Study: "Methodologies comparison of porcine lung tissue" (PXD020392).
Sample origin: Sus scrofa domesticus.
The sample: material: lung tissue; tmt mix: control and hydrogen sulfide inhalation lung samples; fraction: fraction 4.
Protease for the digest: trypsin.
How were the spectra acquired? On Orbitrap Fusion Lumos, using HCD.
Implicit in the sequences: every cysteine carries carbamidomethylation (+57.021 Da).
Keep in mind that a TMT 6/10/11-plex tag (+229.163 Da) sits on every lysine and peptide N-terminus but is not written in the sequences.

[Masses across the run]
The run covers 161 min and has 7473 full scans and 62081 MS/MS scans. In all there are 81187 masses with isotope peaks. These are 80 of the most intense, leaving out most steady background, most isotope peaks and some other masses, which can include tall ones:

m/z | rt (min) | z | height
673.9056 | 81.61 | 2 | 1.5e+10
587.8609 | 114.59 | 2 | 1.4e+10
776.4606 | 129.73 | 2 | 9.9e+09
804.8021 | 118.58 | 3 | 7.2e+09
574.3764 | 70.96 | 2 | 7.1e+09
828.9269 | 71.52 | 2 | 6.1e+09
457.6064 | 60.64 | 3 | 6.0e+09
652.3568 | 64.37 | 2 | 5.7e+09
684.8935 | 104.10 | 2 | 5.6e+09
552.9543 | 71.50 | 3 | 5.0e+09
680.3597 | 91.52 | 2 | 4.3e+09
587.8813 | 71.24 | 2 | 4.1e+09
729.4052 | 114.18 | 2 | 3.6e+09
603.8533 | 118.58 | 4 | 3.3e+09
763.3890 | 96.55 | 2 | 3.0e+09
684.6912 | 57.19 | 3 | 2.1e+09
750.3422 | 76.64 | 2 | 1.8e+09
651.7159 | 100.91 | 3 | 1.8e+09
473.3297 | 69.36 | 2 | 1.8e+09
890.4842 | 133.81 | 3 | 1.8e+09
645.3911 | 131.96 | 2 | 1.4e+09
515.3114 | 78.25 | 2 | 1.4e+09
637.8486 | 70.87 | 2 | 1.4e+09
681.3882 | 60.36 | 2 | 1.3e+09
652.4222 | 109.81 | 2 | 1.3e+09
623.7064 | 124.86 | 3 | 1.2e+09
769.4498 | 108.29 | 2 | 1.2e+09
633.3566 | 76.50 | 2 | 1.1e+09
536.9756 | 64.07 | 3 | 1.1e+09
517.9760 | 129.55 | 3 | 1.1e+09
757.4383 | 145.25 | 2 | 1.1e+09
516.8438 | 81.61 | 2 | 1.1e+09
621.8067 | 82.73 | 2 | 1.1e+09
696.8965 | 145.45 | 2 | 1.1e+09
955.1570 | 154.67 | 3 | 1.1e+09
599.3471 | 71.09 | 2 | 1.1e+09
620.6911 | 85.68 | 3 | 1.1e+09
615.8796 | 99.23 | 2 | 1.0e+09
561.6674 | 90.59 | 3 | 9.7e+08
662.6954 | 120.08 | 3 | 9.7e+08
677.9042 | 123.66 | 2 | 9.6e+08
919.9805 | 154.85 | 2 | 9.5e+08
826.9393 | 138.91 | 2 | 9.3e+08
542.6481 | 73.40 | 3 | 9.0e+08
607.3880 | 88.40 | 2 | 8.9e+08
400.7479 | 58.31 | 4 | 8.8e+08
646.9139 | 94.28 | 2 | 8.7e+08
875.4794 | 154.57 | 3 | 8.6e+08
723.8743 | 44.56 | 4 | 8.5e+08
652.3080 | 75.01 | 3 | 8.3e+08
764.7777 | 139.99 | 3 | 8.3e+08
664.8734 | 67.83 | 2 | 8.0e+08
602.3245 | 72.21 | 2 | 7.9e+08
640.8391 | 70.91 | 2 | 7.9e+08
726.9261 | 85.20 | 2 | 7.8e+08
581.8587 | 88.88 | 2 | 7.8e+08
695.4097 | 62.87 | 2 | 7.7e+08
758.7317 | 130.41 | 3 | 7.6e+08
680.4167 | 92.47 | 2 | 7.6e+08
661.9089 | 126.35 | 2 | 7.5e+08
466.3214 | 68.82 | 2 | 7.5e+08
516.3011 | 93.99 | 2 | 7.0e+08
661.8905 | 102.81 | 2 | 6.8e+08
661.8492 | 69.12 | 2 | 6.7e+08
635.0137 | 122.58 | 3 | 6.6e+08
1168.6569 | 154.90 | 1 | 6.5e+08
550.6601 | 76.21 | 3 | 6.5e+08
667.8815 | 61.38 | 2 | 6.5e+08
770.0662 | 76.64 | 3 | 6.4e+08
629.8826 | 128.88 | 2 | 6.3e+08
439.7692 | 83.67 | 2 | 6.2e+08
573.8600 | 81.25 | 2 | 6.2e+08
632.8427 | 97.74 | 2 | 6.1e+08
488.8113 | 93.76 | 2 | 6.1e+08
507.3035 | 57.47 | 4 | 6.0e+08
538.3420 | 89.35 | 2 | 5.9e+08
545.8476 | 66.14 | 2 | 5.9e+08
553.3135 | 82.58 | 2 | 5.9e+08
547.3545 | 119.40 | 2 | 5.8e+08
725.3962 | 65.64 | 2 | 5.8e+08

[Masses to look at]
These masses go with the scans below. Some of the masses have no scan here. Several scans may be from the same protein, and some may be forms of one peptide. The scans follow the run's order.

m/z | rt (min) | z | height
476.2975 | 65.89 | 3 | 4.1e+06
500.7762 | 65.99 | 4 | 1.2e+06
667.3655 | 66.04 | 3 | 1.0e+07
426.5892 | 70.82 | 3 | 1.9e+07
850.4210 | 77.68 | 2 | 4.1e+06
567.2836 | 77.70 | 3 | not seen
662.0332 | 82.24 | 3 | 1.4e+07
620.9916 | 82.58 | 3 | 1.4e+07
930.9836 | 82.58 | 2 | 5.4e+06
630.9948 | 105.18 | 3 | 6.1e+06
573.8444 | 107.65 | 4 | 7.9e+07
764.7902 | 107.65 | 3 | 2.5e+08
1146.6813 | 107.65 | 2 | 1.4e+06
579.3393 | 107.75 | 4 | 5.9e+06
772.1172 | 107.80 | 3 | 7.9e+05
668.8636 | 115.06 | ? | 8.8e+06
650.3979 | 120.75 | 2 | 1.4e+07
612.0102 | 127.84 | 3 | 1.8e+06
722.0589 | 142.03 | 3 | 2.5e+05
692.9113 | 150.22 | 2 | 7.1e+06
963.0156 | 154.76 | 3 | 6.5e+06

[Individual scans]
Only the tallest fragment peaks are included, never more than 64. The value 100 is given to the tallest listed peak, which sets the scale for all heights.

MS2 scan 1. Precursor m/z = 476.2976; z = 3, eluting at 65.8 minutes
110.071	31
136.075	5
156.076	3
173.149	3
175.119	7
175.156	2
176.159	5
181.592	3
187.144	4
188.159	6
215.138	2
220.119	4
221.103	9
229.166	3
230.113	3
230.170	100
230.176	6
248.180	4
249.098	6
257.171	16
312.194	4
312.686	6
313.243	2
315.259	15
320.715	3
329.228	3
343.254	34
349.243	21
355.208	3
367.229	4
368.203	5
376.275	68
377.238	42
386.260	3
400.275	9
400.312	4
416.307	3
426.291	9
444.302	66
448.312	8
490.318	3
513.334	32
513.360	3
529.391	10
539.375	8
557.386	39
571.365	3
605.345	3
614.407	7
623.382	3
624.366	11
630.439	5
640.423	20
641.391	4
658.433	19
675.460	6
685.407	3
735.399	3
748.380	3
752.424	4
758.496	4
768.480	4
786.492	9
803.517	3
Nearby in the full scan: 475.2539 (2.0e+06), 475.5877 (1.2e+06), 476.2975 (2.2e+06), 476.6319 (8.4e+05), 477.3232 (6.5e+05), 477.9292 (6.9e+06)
Candidates:
#1 ITLTQQHK - confident, 99%
Source protein: Epiplakin (A0A8D0NKH7)
Explained peaks: y1 (376.275), y2 (513.334), y2^2 (257.171), y3 (641.391), b1 (343.254), b2 (444.302), b3 (557.386), b4 (658.433), b5 (786.492), y3-H2O (623.382), y3-NH3 (624.366), y3-NH3^2 (312.686), y4-NH3 (752.424), b2-H2O (426.291), b3-H2O (539.375), b4-H2O (640.423), b5-H2O (768.480), a1 (315.259), a2 (416.307), a3 (529.391), a4 (630.439), a5 (758.496), internal-TL-CO (187.144), internal-TL (215.138), internal-TQ (230.113), imm H (110.071), whole tag (230.170)

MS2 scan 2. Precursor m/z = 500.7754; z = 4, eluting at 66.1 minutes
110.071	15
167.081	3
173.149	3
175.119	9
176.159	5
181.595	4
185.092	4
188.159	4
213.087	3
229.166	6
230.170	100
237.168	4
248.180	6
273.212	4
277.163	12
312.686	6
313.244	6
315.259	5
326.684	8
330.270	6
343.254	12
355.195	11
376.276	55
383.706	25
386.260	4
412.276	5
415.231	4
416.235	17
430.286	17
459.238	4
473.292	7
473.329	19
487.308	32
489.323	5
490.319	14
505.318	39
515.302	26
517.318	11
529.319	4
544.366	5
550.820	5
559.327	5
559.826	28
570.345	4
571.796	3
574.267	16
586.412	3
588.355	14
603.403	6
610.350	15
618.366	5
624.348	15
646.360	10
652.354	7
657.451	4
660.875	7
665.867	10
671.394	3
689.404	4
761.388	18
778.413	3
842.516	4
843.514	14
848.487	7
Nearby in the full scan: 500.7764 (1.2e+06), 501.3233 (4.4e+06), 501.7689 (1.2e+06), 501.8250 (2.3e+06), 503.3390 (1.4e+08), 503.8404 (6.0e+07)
Candidates:
#1 LSSEDKETM[+15.9949]EK - confident, 99%
Source protein: Endoplasmic reticulum chaperone BIP (A0A4X1UFV5)
Explained peaks: y1 (376.276), y2 (505.318), y3 (652.354), y3^2 (326.684), b1 (343.254), b2 (430.286), b3 (517.318), b4 (646.360), b5 (761.388), b6^2 (559.826), b7^2 (624.348), y2-H2O (487.308), y3-CH4SO (588.355), y4-CH4SO (689.404), b2-H2O (412.276), b6-H2O^2 (550.820), b8-H2O^2 (665.867), a1 (315.259), a3 (489.323), a4 (618.366), whole tag (230.170)

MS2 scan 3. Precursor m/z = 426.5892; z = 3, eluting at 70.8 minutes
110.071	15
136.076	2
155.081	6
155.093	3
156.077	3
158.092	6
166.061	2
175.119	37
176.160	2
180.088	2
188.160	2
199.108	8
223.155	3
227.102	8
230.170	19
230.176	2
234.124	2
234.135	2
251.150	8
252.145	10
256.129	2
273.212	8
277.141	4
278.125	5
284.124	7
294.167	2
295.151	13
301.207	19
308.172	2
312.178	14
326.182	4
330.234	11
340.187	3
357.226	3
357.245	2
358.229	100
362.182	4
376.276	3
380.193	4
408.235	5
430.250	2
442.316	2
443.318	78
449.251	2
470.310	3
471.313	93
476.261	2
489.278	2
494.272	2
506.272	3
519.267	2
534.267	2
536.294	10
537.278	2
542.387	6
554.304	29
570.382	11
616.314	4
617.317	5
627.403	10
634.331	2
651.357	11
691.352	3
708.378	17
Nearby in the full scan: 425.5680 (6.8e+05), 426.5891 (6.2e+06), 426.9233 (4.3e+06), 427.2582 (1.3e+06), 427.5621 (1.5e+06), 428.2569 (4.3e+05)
Candidates:
#1 AGLVGPELHR - confident, 99%
Source protein: Epiplakin (A0A8D0NKH7)
Explained peaks: y1 (175.119), y2 (312.178), y4 (554.304), y5 (651.357), y5^2 (326.182), y6 (708.378), y9^2 (489.278), b1 (301.207), b2 (358.229), b3 (471.313), b4 (570.382), b5 (627.403), y1-NH3 (158.092), y2-H2O (294.167), y2-NH3 (295.151), y3-NH3 (408.235), y4-H2O (536.294), y4-NH3 (537.278), y5-NH3 (634.331), y6-NH3 (691.352), a1 (273.212), a2 (330.234), a3 (443.318), a4 (542.387), internal-GP (155.081), internal-PE-CO (199.108), internal-LH-CO (223.155), internal-PE (227.102), internal-LH (251.150), internal-GPE (284.124), internal-PEL (340.187), internal-ELH-H2O (362.182), internal-ELH (380.193), imm H (110.071), whole tag (230.170)

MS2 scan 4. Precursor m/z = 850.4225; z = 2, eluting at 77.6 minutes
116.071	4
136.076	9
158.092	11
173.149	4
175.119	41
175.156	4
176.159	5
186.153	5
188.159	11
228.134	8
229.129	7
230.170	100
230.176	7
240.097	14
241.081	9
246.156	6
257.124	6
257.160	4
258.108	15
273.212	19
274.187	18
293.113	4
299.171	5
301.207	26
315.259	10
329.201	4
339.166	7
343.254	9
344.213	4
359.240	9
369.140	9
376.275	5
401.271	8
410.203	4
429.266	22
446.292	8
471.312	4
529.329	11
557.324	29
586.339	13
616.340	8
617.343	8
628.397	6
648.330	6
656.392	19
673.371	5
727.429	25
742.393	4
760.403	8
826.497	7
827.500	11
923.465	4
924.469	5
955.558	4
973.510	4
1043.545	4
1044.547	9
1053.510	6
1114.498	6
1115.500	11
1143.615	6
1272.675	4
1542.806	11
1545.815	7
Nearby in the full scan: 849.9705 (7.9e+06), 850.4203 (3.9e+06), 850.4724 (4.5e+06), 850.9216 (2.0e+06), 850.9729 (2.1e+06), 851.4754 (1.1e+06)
Candidates:
#1 IQDSSYEASSEVR - confident, 99%
Source protein: KN motif and ankyrin repeat domain-containing protein 1 (KANK1, A0A8D1JR73)
Explained peaks: y1 (175.119), y2 (274.187), y6 (648.330), y10 (1114.498), b1 (343.254), b2 (471.312), b3 (586.339), b4 (673.371), b5 (760.403), b6 (923.465), y1-NH3 (158.092), y2-NH3 (257.160), b5-H2O (742.393), a1 (315.259), imm Y (136.076), whole tag (230.170)
Likely co-fragmented peptide: AQQVAVQEQEIAR (2+), giving y2 (246.156), y3 (359.240), b2 (429.266), b3 (557.324), y5 (616.340), b4 (656.392), b5 (727.429), b6 (826.497), y9 (1043.545)

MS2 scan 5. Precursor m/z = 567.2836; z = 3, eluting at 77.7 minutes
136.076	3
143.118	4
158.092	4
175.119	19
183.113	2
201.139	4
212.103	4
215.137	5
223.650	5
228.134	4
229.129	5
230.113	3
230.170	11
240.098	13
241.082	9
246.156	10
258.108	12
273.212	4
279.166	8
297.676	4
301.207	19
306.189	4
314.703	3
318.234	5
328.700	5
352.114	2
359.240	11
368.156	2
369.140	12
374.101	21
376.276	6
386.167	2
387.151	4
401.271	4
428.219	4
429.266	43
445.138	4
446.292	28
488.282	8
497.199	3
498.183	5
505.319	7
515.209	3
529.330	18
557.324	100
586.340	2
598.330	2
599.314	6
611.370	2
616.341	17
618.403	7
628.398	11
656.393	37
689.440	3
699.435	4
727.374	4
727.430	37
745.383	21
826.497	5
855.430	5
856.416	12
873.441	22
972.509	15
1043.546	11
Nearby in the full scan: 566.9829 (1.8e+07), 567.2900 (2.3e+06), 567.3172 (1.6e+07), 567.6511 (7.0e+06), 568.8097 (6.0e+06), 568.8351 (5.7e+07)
Candidates:
#1 IQDSSYEASSEVR - tentative, 50%
Source protein: KN motif and ankyrin repeat domain-containing protein 1 (KANK1, A0A8D1JR73), if the peptide is right
Explained peaks: y1 (175.119), b3 (586.340), y1-NH3 (158.092), imm Y (136.076), whole tag (230.170)
Likely co-fragmented peptide: AQQVAVQEQEIAR (3+), giving y2 (246.156), y3 (359.240), b2 (429.266), y4 (488.282), b3 (557.324), y5 (616.341), b4 (656.393), b5 (727.430), y6 (745.383), b6 (826.497), y7 (873.441), y8 (972.509), y9 (1043.546)

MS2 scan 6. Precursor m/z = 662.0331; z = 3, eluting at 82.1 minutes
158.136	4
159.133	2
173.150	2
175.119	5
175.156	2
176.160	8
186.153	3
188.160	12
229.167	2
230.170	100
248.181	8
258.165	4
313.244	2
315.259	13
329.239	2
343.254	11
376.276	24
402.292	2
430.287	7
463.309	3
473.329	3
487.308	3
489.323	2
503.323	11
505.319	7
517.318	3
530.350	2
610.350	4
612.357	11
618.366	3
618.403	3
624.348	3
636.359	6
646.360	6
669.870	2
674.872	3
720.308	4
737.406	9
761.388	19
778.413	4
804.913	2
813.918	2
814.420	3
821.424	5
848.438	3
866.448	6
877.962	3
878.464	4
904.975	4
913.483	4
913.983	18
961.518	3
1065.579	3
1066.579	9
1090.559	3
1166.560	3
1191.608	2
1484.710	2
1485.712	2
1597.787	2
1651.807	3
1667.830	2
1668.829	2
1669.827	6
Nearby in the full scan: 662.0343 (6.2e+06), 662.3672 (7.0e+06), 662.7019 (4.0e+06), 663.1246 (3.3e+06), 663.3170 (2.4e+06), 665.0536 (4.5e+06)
Relative to scan 2, this peptide measures about 16.00 Da lighter. Recurring here: scan 2's b1, b2, b3, b4, b5, b7^2, y1 and y2. Shifted by that mass: that scan's y3 to 636.359.
Candidates:
#1 LSSEDKETMEK - confident, 99%
Source protein: Endoplasmic reticulum chaperone BIP (A0A4X1UFV5)
Explained peaks: y1 (376.276), y2 (505.319), y3 (636.359), y4 (737.406), y5 (866.448), y6^2 (612.357), y7^2 (669.870), y10^2 (821.424), b1 (343.254), b2 (430.287), b3 (517.318), b4 (646.360), b5 (761.388), b7^2 (624.348), b8^2 (674.872), b10^2 (804.913), y2-H2O (487.308), y5-H2O (848.438), a1 (315.259), a2 (402.292), a3 (489.323), a4 (618.366), whole tag (230.170)

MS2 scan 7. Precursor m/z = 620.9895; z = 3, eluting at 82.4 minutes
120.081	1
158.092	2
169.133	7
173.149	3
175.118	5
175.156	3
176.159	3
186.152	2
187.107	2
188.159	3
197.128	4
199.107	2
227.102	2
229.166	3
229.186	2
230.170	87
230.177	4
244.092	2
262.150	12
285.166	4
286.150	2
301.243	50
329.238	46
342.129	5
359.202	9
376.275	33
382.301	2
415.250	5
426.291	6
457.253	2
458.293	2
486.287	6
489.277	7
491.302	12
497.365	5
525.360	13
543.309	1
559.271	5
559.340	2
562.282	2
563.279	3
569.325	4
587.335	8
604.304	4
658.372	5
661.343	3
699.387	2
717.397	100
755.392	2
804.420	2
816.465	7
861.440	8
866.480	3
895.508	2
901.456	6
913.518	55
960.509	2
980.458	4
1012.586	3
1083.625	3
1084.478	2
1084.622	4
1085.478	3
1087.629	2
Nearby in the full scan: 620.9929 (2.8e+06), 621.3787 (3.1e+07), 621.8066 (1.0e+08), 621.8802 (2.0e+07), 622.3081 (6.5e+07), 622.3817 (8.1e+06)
Candidates:
#1 GQATAQDVGSLDSVQR - confident, 99%
Source protein: Epiplakin (A0A8D0NKH7)
Explained peaks: y1 (175.118), y4 (489.277), y5 (604.304), y7 (804.420), y8 (861.440), y9 (960.509), b2 (415.250), b3 (486.287), b4 (587.335), b5 (658.372), b7 (901.456), y1-NH3 (158.092), y2-H2O (285.166), y2-NH3 (286.150), b4-H2O (569.325), a3 (458.293), a4 (559.340), whole tag (230.170)
Likely co-fragmented peptide: VPVPEDK (2+), giving y1 (376.275), b2 (426.291), y2 (491.302), b3 (525.360), y4 (717.397), y5 (816.465), b6 (866.480), y6 (913.518)

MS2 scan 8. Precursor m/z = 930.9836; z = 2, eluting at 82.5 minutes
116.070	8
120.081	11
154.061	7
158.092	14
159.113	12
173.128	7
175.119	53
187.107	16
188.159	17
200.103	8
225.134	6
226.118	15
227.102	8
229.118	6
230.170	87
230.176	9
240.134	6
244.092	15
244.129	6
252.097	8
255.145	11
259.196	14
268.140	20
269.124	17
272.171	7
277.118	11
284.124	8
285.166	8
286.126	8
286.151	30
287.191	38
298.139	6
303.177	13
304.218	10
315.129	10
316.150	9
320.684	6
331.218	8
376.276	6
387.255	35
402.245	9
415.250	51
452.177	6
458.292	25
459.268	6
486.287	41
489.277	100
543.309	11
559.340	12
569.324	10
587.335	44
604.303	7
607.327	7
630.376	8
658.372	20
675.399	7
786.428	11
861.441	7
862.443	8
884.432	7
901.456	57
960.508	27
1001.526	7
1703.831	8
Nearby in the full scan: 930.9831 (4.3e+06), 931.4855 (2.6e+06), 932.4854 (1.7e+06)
The same neutral mass as scan 7, in a different charge state and at about the same time. The peaks in common include scan 7's b4, b5, b7, y1, y4, y5, y8 and y9.
Candidates:
#1 GQATAQDVGSLDSVQR - confident, 99%
Source protein: Epiplakin (A0A8D0NKH7)
Explained peaks: y1 (175.119), y2 (303.177), y3 (402.245), y4 (489.277), y5 (604.303), y8 (861.441), y9 (960.508), b1 (287.191), b2 (415.250), b3 (486.287), b4 (587.335), b5 (658.372), b6 (786.428), b7 (901.456), y1-NH3 (158.092), y2-H2O (285.166), y2-NH3 (286.151), b4-H2O (569.324), b7-NH3 (884.432), a1 (259.196), a2 (387.255), a3 (458.292), a4 (559.340), a5 (630.376), internal-SV-CO (159.113), internal-SV (187.107), internal-QA (200.103), internal-ATA-H2O (226.118), internal-LD (229.118), internal-QD (244.092), internal-ATA (244.129), internal-SLD-H2O (298.139), internal-AQD (315.129), internal-SLD (316.150), whole tag (230.170)

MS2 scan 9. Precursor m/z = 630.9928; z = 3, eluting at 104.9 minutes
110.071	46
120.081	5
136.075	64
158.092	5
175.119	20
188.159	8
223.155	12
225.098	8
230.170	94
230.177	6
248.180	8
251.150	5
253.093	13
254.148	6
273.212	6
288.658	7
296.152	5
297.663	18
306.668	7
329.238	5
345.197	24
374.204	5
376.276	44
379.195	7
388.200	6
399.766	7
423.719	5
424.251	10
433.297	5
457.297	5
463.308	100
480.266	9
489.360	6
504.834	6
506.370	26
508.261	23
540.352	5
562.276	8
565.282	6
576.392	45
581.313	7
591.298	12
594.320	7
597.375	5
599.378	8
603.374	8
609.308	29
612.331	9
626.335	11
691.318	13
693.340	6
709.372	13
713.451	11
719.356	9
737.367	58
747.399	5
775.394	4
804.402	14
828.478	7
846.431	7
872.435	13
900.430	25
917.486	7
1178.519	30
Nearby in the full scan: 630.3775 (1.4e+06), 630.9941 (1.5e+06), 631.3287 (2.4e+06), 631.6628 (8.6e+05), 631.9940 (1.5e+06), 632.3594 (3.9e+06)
Candidates:
#1 GHTSYAQLLEQCVR - fairly confident, 95%
Source protein: Epiplakin (A0A8D0NKH7)
Explained peaks: y1 (175.119), y4 (562.276), y5 (691.318), y6 (804.402), y7 (917.486), b2 (424.251), b4 (612.331), b4^2 (306.668), b5 (775.394), b5^2 (388.200), b6 (846.431), b6^2 (423.719), y1-NH3 (158.092), b3-H2O^2 (254.148), b4-H2O (594.320), b4-H2O^2 (297.663), b5-H2O^2 (379.195), a5 (747.399), imm H (110.071), imm Y (136.075), whole tag (230.170)
Likely co-fragmented peptide: DYTQYYDHISK (3+), giving y1 (376.276), y2 (463.308), b2 (508.261), y3 (576.392), b3 (609.308), y4 (713.451), b4 (737.367), y5 (828.478), b5 (900.430), b7 (1178.519)

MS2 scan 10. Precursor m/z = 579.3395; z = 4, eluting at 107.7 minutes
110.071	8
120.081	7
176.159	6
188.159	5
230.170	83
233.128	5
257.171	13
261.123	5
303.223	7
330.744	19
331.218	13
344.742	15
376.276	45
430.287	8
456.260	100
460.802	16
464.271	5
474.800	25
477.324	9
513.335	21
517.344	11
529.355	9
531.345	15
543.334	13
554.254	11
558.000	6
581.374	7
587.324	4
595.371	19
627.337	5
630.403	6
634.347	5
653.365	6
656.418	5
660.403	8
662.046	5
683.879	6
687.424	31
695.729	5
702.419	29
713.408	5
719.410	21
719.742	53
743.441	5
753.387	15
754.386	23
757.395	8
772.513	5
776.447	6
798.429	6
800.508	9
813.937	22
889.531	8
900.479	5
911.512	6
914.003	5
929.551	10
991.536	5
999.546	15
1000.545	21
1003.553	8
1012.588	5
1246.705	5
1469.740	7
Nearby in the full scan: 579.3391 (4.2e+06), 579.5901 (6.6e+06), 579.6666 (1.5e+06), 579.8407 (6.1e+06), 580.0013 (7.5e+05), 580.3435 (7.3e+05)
Candidates:
#1 TKPYIQVDIGGGQTK plus a sodium ion in place of a proton (+21.982 Da), site not determined - fairly confident, 90%
Source protein: Endoplasmic reticulum chaperone BIP (A0A4X1UFV5)
Explained peaks: y1 (376.276), y2 (477.324), y6 (776.447), y7 (889.531), y10^2 (627.337), y11^2 (683.879), y13^2 (813.937), y14^3 (662.046), b1 (331.218), b2^2 (344.742), b4^2 (474.800), b5^2 (531.345), b6^2 (595.371), b8^2 (713.408), a1 (303.223), whole tag (230.170)

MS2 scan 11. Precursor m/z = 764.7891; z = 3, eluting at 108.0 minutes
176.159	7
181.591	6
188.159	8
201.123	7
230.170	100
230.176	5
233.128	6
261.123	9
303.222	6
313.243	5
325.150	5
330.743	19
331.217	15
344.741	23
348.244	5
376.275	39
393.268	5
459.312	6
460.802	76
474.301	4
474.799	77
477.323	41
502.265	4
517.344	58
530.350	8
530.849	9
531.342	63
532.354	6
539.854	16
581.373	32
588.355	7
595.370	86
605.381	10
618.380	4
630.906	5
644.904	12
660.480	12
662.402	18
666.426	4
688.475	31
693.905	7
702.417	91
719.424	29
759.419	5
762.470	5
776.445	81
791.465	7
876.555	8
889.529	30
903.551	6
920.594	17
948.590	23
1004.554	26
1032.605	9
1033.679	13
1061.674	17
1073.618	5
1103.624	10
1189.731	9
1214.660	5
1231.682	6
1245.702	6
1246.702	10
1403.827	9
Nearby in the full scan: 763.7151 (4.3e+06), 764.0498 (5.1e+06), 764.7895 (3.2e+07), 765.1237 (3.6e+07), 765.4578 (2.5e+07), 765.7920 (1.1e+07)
Relative to scan 10, the neutral mass is about 21.98 Da lighter. Recurring here: scan 10's b2^2, b4^2, b5^2, b6^2, y1, y2, y6 and y7. Moved by the same mass, divided by the ion's charge: that scan's b8^2 to 702.417.
Candidates:
#1 TKPYIQVDIGGGQTK - confident, 99%
Source protein: Endoplasmic reticulum chaperone BIP (A0A4X1UFV5)
Explained peaks: y1 (376.275), y2 (477.323), y3 (605.381), y4 (662.402), y5 (719.424), y6 (776.445), y7 (889.529), y8 (1004.554), y9 (1103.624), y10 (1231.682), b1 (331.217), b2 (688.475), b2^2 (344.741), b3^2 (393.268), b4 (948.590), b4^2 (474.799), b5 (1061.674), b5^2 (531.342), b6 (1189.731), b6^2 (595.370), b7^2 (644.904), b8 (1403.827), b8^2 (702.417), y2-H2O (459.312), y3-NH3 (588.355), y6-NH3 (759.419), y10-NH3 (1214.660), b8-NH3^2 (693.905), a1 (303.222), a2 (660.480), a4 (920.594), a5 (1033.679), internal-PY-CO (233.128), internal-PY (261.123), internal-PYIQ (502.265), internal-KPY (618.380), whole tag (230.170)

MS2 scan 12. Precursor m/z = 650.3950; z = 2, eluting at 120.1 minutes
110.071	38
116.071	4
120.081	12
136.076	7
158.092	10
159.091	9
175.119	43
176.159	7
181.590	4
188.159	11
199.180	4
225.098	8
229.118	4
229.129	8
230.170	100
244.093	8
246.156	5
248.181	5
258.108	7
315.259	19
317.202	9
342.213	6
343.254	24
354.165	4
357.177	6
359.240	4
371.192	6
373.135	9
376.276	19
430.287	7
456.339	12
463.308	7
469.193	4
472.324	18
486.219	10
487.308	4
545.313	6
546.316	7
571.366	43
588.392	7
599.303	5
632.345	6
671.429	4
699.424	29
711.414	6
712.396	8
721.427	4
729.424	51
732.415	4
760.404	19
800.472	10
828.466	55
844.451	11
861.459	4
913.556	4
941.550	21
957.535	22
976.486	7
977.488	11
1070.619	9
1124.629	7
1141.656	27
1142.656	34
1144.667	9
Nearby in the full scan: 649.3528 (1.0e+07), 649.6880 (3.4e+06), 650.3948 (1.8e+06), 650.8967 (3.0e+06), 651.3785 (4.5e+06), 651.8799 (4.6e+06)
Candidates:
#1 IIDQELLAR - confident, 99%
Source protein: Epiplakin (A0A8D0NKH7)
Explained peaks: y1 (175.119), y2 (246.156), y3 (359.240), y4 (472.324), y6 (729.424), y7 (844.451), y8 (957.535), b1 (343.254), b2 (456.339), b3 (571.366), b4 (699.424), b5 (828.466), b6 (941.550), y1-NH3 (158.092), y2-NH3 (229.129), y3-NH3 (342.213), y6-H2O (711.414), y6-NH3 (712.396), a1 (315.259), a4 (671.429), a5 (800.472), a6 (913.556), internal-ID (229.118), internal-DQ (244.093), internal-QE (258.108), internal-IDQ (357.177), internal-QEL (371.192), internal-DQE (373.135), internal-IDQE (486.219), whole tag (230.170)

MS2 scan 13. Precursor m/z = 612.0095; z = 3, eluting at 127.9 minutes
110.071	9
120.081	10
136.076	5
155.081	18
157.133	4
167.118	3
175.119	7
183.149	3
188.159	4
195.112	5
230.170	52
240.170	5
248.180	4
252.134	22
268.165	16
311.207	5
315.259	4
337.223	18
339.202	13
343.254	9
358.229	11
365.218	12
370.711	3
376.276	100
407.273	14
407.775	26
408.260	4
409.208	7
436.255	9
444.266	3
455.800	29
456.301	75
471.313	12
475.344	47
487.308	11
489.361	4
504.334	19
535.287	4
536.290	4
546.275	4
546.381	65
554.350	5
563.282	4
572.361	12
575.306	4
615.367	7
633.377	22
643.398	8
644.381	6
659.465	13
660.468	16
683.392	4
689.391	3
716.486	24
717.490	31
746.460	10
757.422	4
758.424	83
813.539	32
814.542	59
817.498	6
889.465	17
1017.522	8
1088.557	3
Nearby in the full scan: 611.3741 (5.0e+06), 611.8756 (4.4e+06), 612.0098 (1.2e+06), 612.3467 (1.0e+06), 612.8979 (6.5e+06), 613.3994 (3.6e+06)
Candidates:
#1 QLTADMQALEQK - confident, 99%
Source protein: KN motif and ankyrin repeat domain-containing protein 1 (KANK1, A0A8D1JR73)
Explained peaks: y1 (376.276), y2 (504.334), y3 (633.377), y4 (746.460), y5 (817.498), b1 (358.229), b2 (471.313), b3 (572.361), b4 (643.398), b5 (758.424), b6 (889.465), b7 (1017.522), b8 (1088.557), y2-NH3 (487.308), y3-H2O (615.367), y4-NH3^2 (365.218), b3-H2O (554.350), whole tag (230.170)

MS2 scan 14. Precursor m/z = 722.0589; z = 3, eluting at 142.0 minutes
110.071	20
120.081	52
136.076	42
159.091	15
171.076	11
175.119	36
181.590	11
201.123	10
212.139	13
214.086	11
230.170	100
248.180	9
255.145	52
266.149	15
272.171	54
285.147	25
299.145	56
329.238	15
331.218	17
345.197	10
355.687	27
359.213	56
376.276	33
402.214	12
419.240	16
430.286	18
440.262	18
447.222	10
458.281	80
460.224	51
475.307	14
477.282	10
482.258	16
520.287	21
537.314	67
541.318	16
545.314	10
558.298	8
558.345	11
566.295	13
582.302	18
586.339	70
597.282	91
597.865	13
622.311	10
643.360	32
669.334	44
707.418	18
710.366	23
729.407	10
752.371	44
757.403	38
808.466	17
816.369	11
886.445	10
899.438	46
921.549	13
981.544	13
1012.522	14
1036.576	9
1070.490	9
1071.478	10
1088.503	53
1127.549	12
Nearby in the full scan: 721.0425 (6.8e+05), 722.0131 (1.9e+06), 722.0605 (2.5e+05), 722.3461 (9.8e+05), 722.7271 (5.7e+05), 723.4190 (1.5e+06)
Candidates:
#1 DN[+0.9840]HLLGTFDLTGIPPAPR - confident, 99%
Source protein: Endoplasmic reticulum chaperone BIP (A0A4X1UFV5)
Explained peaks: y1 (175.119), y2 (272.171), y4 (440.262), y5 (537.314), y7 (707.418), y8 (808.466), y9 (921.549), y10 (1036.576), b1 (345.197), b2 (460.224), b3 (597.282), b3^2 (299.145), b4 (710.366), b4^2 (355.687), b9^2 (622.311), y2-NH3 (255.145), y5-NH3 (520.287), b7-H2O^2 (482.258), internal-PPA (266.149), imm H (110.071), imm F (120.081), whole tag (230.170)

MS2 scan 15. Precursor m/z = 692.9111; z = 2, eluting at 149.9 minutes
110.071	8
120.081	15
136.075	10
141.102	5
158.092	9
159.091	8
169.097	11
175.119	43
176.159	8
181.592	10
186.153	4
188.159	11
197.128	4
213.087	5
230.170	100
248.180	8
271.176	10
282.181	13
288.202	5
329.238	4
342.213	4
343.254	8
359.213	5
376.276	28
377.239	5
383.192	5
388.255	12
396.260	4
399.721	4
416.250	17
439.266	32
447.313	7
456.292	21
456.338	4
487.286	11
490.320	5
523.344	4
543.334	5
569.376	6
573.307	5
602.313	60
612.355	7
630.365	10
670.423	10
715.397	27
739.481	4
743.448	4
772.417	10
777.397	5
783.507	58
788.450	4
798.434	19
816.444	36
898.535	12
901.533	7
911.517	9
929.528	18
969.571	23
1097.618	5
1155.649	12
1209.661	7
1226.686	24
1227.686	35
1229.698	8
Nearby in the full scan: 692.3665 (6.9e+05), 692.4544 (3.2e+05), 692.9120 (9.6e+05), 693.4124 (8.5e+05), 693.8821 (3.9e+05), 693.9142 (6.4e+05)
Candidates:
#1 WADITLPALR - confident, 99%
Source protein: Epiplakin (A0A8D0NKH7)
Explained peaks: y1 (175.119), y2 (288.202), y4 (456.292), y5 (569.376), y6 (670.423), y7 (783.507), y8 (898.535), y9 (969.571), b1 (416.250), b2 (487.286), b3 (602.313), b4 (715.397), b5 (816.444), b6 (929.528), b8 (1097.618), y1-NH3 (158.092), y2-NH3 (271.176), y3-NH3 (342.213), y4-NH3 (439.266), b5-H2O (798.434), b6-H2O (911.517), a1 (388.255), a5 (788.450), a6 (901.533), internal-PA-CO (141.102), internal-PA (169.097), internal-LPA (282.181), imm W (159.091), whole tag (230.170)

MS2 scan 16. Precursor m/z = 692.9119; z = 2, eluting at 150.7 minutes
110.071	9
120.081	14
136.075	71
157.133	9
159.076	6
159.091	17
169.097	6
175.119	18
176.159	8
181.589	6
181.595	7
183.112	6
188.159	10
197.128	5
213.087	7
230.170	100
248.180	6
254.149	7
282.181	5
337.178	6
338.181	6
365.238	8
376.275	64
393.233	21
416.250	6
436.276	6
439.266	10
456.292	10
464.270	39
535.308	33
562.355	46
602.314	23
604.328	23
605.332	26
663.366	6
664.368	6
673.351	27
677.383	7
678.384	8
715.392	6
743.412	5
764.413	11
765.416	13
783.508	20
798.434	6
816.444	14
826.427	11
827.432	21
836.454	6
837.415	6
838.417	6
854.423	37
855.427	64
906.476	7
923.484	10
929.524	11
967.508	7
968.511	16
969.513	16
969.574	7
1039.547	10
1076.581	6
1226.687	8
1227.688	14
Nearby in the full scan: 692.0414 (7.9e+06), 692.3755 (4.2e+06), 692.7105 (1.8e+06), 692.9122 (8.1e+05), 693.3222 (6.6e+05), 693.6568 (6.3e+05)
The same precursor as scan 15. Shared peaks include scan 15's b3, b4, b5, b6, y1, y4, y7 and y9.
Candidates:
#1 WADITLPALR - fairly confident, 90%
Source protein: Epiplakin (A0A8D0NKH7)
Explained peaks: y1 (175.119), y4 (456.292), y7 (783.508), y9 (969.574), b1 (416.250), b3 (602.314), b4 (715.392), b5 (816.444), b6 (929.524), y4-NH3 (439.266), b5-H2O (798.434), imm W (159.091), whole tag (230.170)

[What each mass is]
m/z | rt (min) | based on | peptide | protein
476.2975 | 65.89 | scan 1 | ITLTQQHK | Epiplakin (A0A8D0NKH7)
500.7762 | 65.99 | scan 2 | LSSEDKETM[+15.9949]EK | Endoplasmic reticulum chaperone BIP (A0A4X1UFV5)
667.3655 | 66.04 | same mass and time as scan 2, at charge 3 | LSSEDKETM[+15.9949]EK | Endoplasmic reticulum chaperone BIP (A0A4X1UFV5)
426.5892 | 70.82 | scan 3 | AGLVGPELHR | Epiplakin (A0A8D0NKH7)
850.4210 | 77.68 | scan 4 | IQDSSYEASSEVR | KANK1
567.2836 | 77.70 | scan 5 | IQDSSYEASSEVR (uncertain) | KANK1, if the peptide is right
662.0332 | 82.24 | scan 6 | LSSEDKETMEK | Endoplasmic reticulum chaperone BIP (A0A4X1UFV5)
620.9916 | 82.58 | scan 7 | GQATAQDVGSLDSVQR | Epiplakin (A0A8D0NKH7)
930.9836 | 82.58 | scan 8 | GQATAQDVGSLDSVQR | Epiplakin (A0A8D0NKH7)
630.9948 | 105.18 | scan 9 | GHTSYAQLLEQCVR | Epiplakin (A0A8D0NKH7)
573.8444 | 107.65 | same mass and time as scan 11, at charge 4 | TKPYIQVDIGGGQTK | Endoplasmic reticulum chaperone BIP (A0A4X1UFV5)
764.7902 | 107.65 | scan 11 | TKPYIQVDIGGGQTK | Endoplasmic reticulum chaperone BIP (A0A4X1UFV5)
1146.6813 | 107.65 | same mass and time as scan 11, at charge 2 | TKPYIQVDIGGGQTK | Endoplasmic reticulum chaperone BIP (A0A4X1UFV5)
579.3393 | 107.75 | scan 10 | TKPYIQVDIGGGQTK, carrying a sodium ion in place of a proton (+21.982 Da) at an undetermined site | Endoplasmic reticulum chaperone BIP (A0A4X1UFV5)
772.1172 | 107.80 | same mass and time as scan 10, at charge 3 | TKPYIQVDIGGGQTK and a sodium ion in place of a proton (+21.982 Da), position not fixed by the fragments | Endoplasmic reticulum chaperone BIP (A0A4X1UFV5)
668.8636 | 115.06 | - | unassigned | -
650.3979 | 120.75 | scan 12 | IIDQELLAR | Epiplakin (A0A8D0NKH7)
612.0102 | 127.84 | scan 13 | QLTADMQALEQK | KANK1
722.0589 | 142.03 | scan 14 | DN[+0.9840]HLLGTFDLTGIPPAPR | Endoplasmic reticulum chaperone BIP (A0A4X1UFV5)
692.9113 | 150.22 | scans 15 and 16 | WADITLPALR | Epiplakin (A0A8D0NKH7)
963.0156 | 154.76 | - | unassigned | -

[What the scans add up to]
- Scans 1, 3, 7, 8, 9, 12, 15 and 16: 6 peptides of Epiplakin (A0A8D0NKH7). These scans cover residues 352-361, 533-540, 597-612, 880-889, 902-910 and 1095-1108 of its 5048 residues.
- Scans 2, 6, 10, 11 and 14: 3 peptides of Endoplasmic reticulum chaperone BIP (A0A4X1UFV5). These scans cover residues 124-138, 475-492 and 586-596 of its 654 residues.
- Scans 4 and 13: 2 peptides of KN motif and ankyrin repeat domain-containing protein 1 (KANK1, A0A8D1JR73). These scans cover residues 369-393 of its 1379 residues. Scan 5 may belong here too.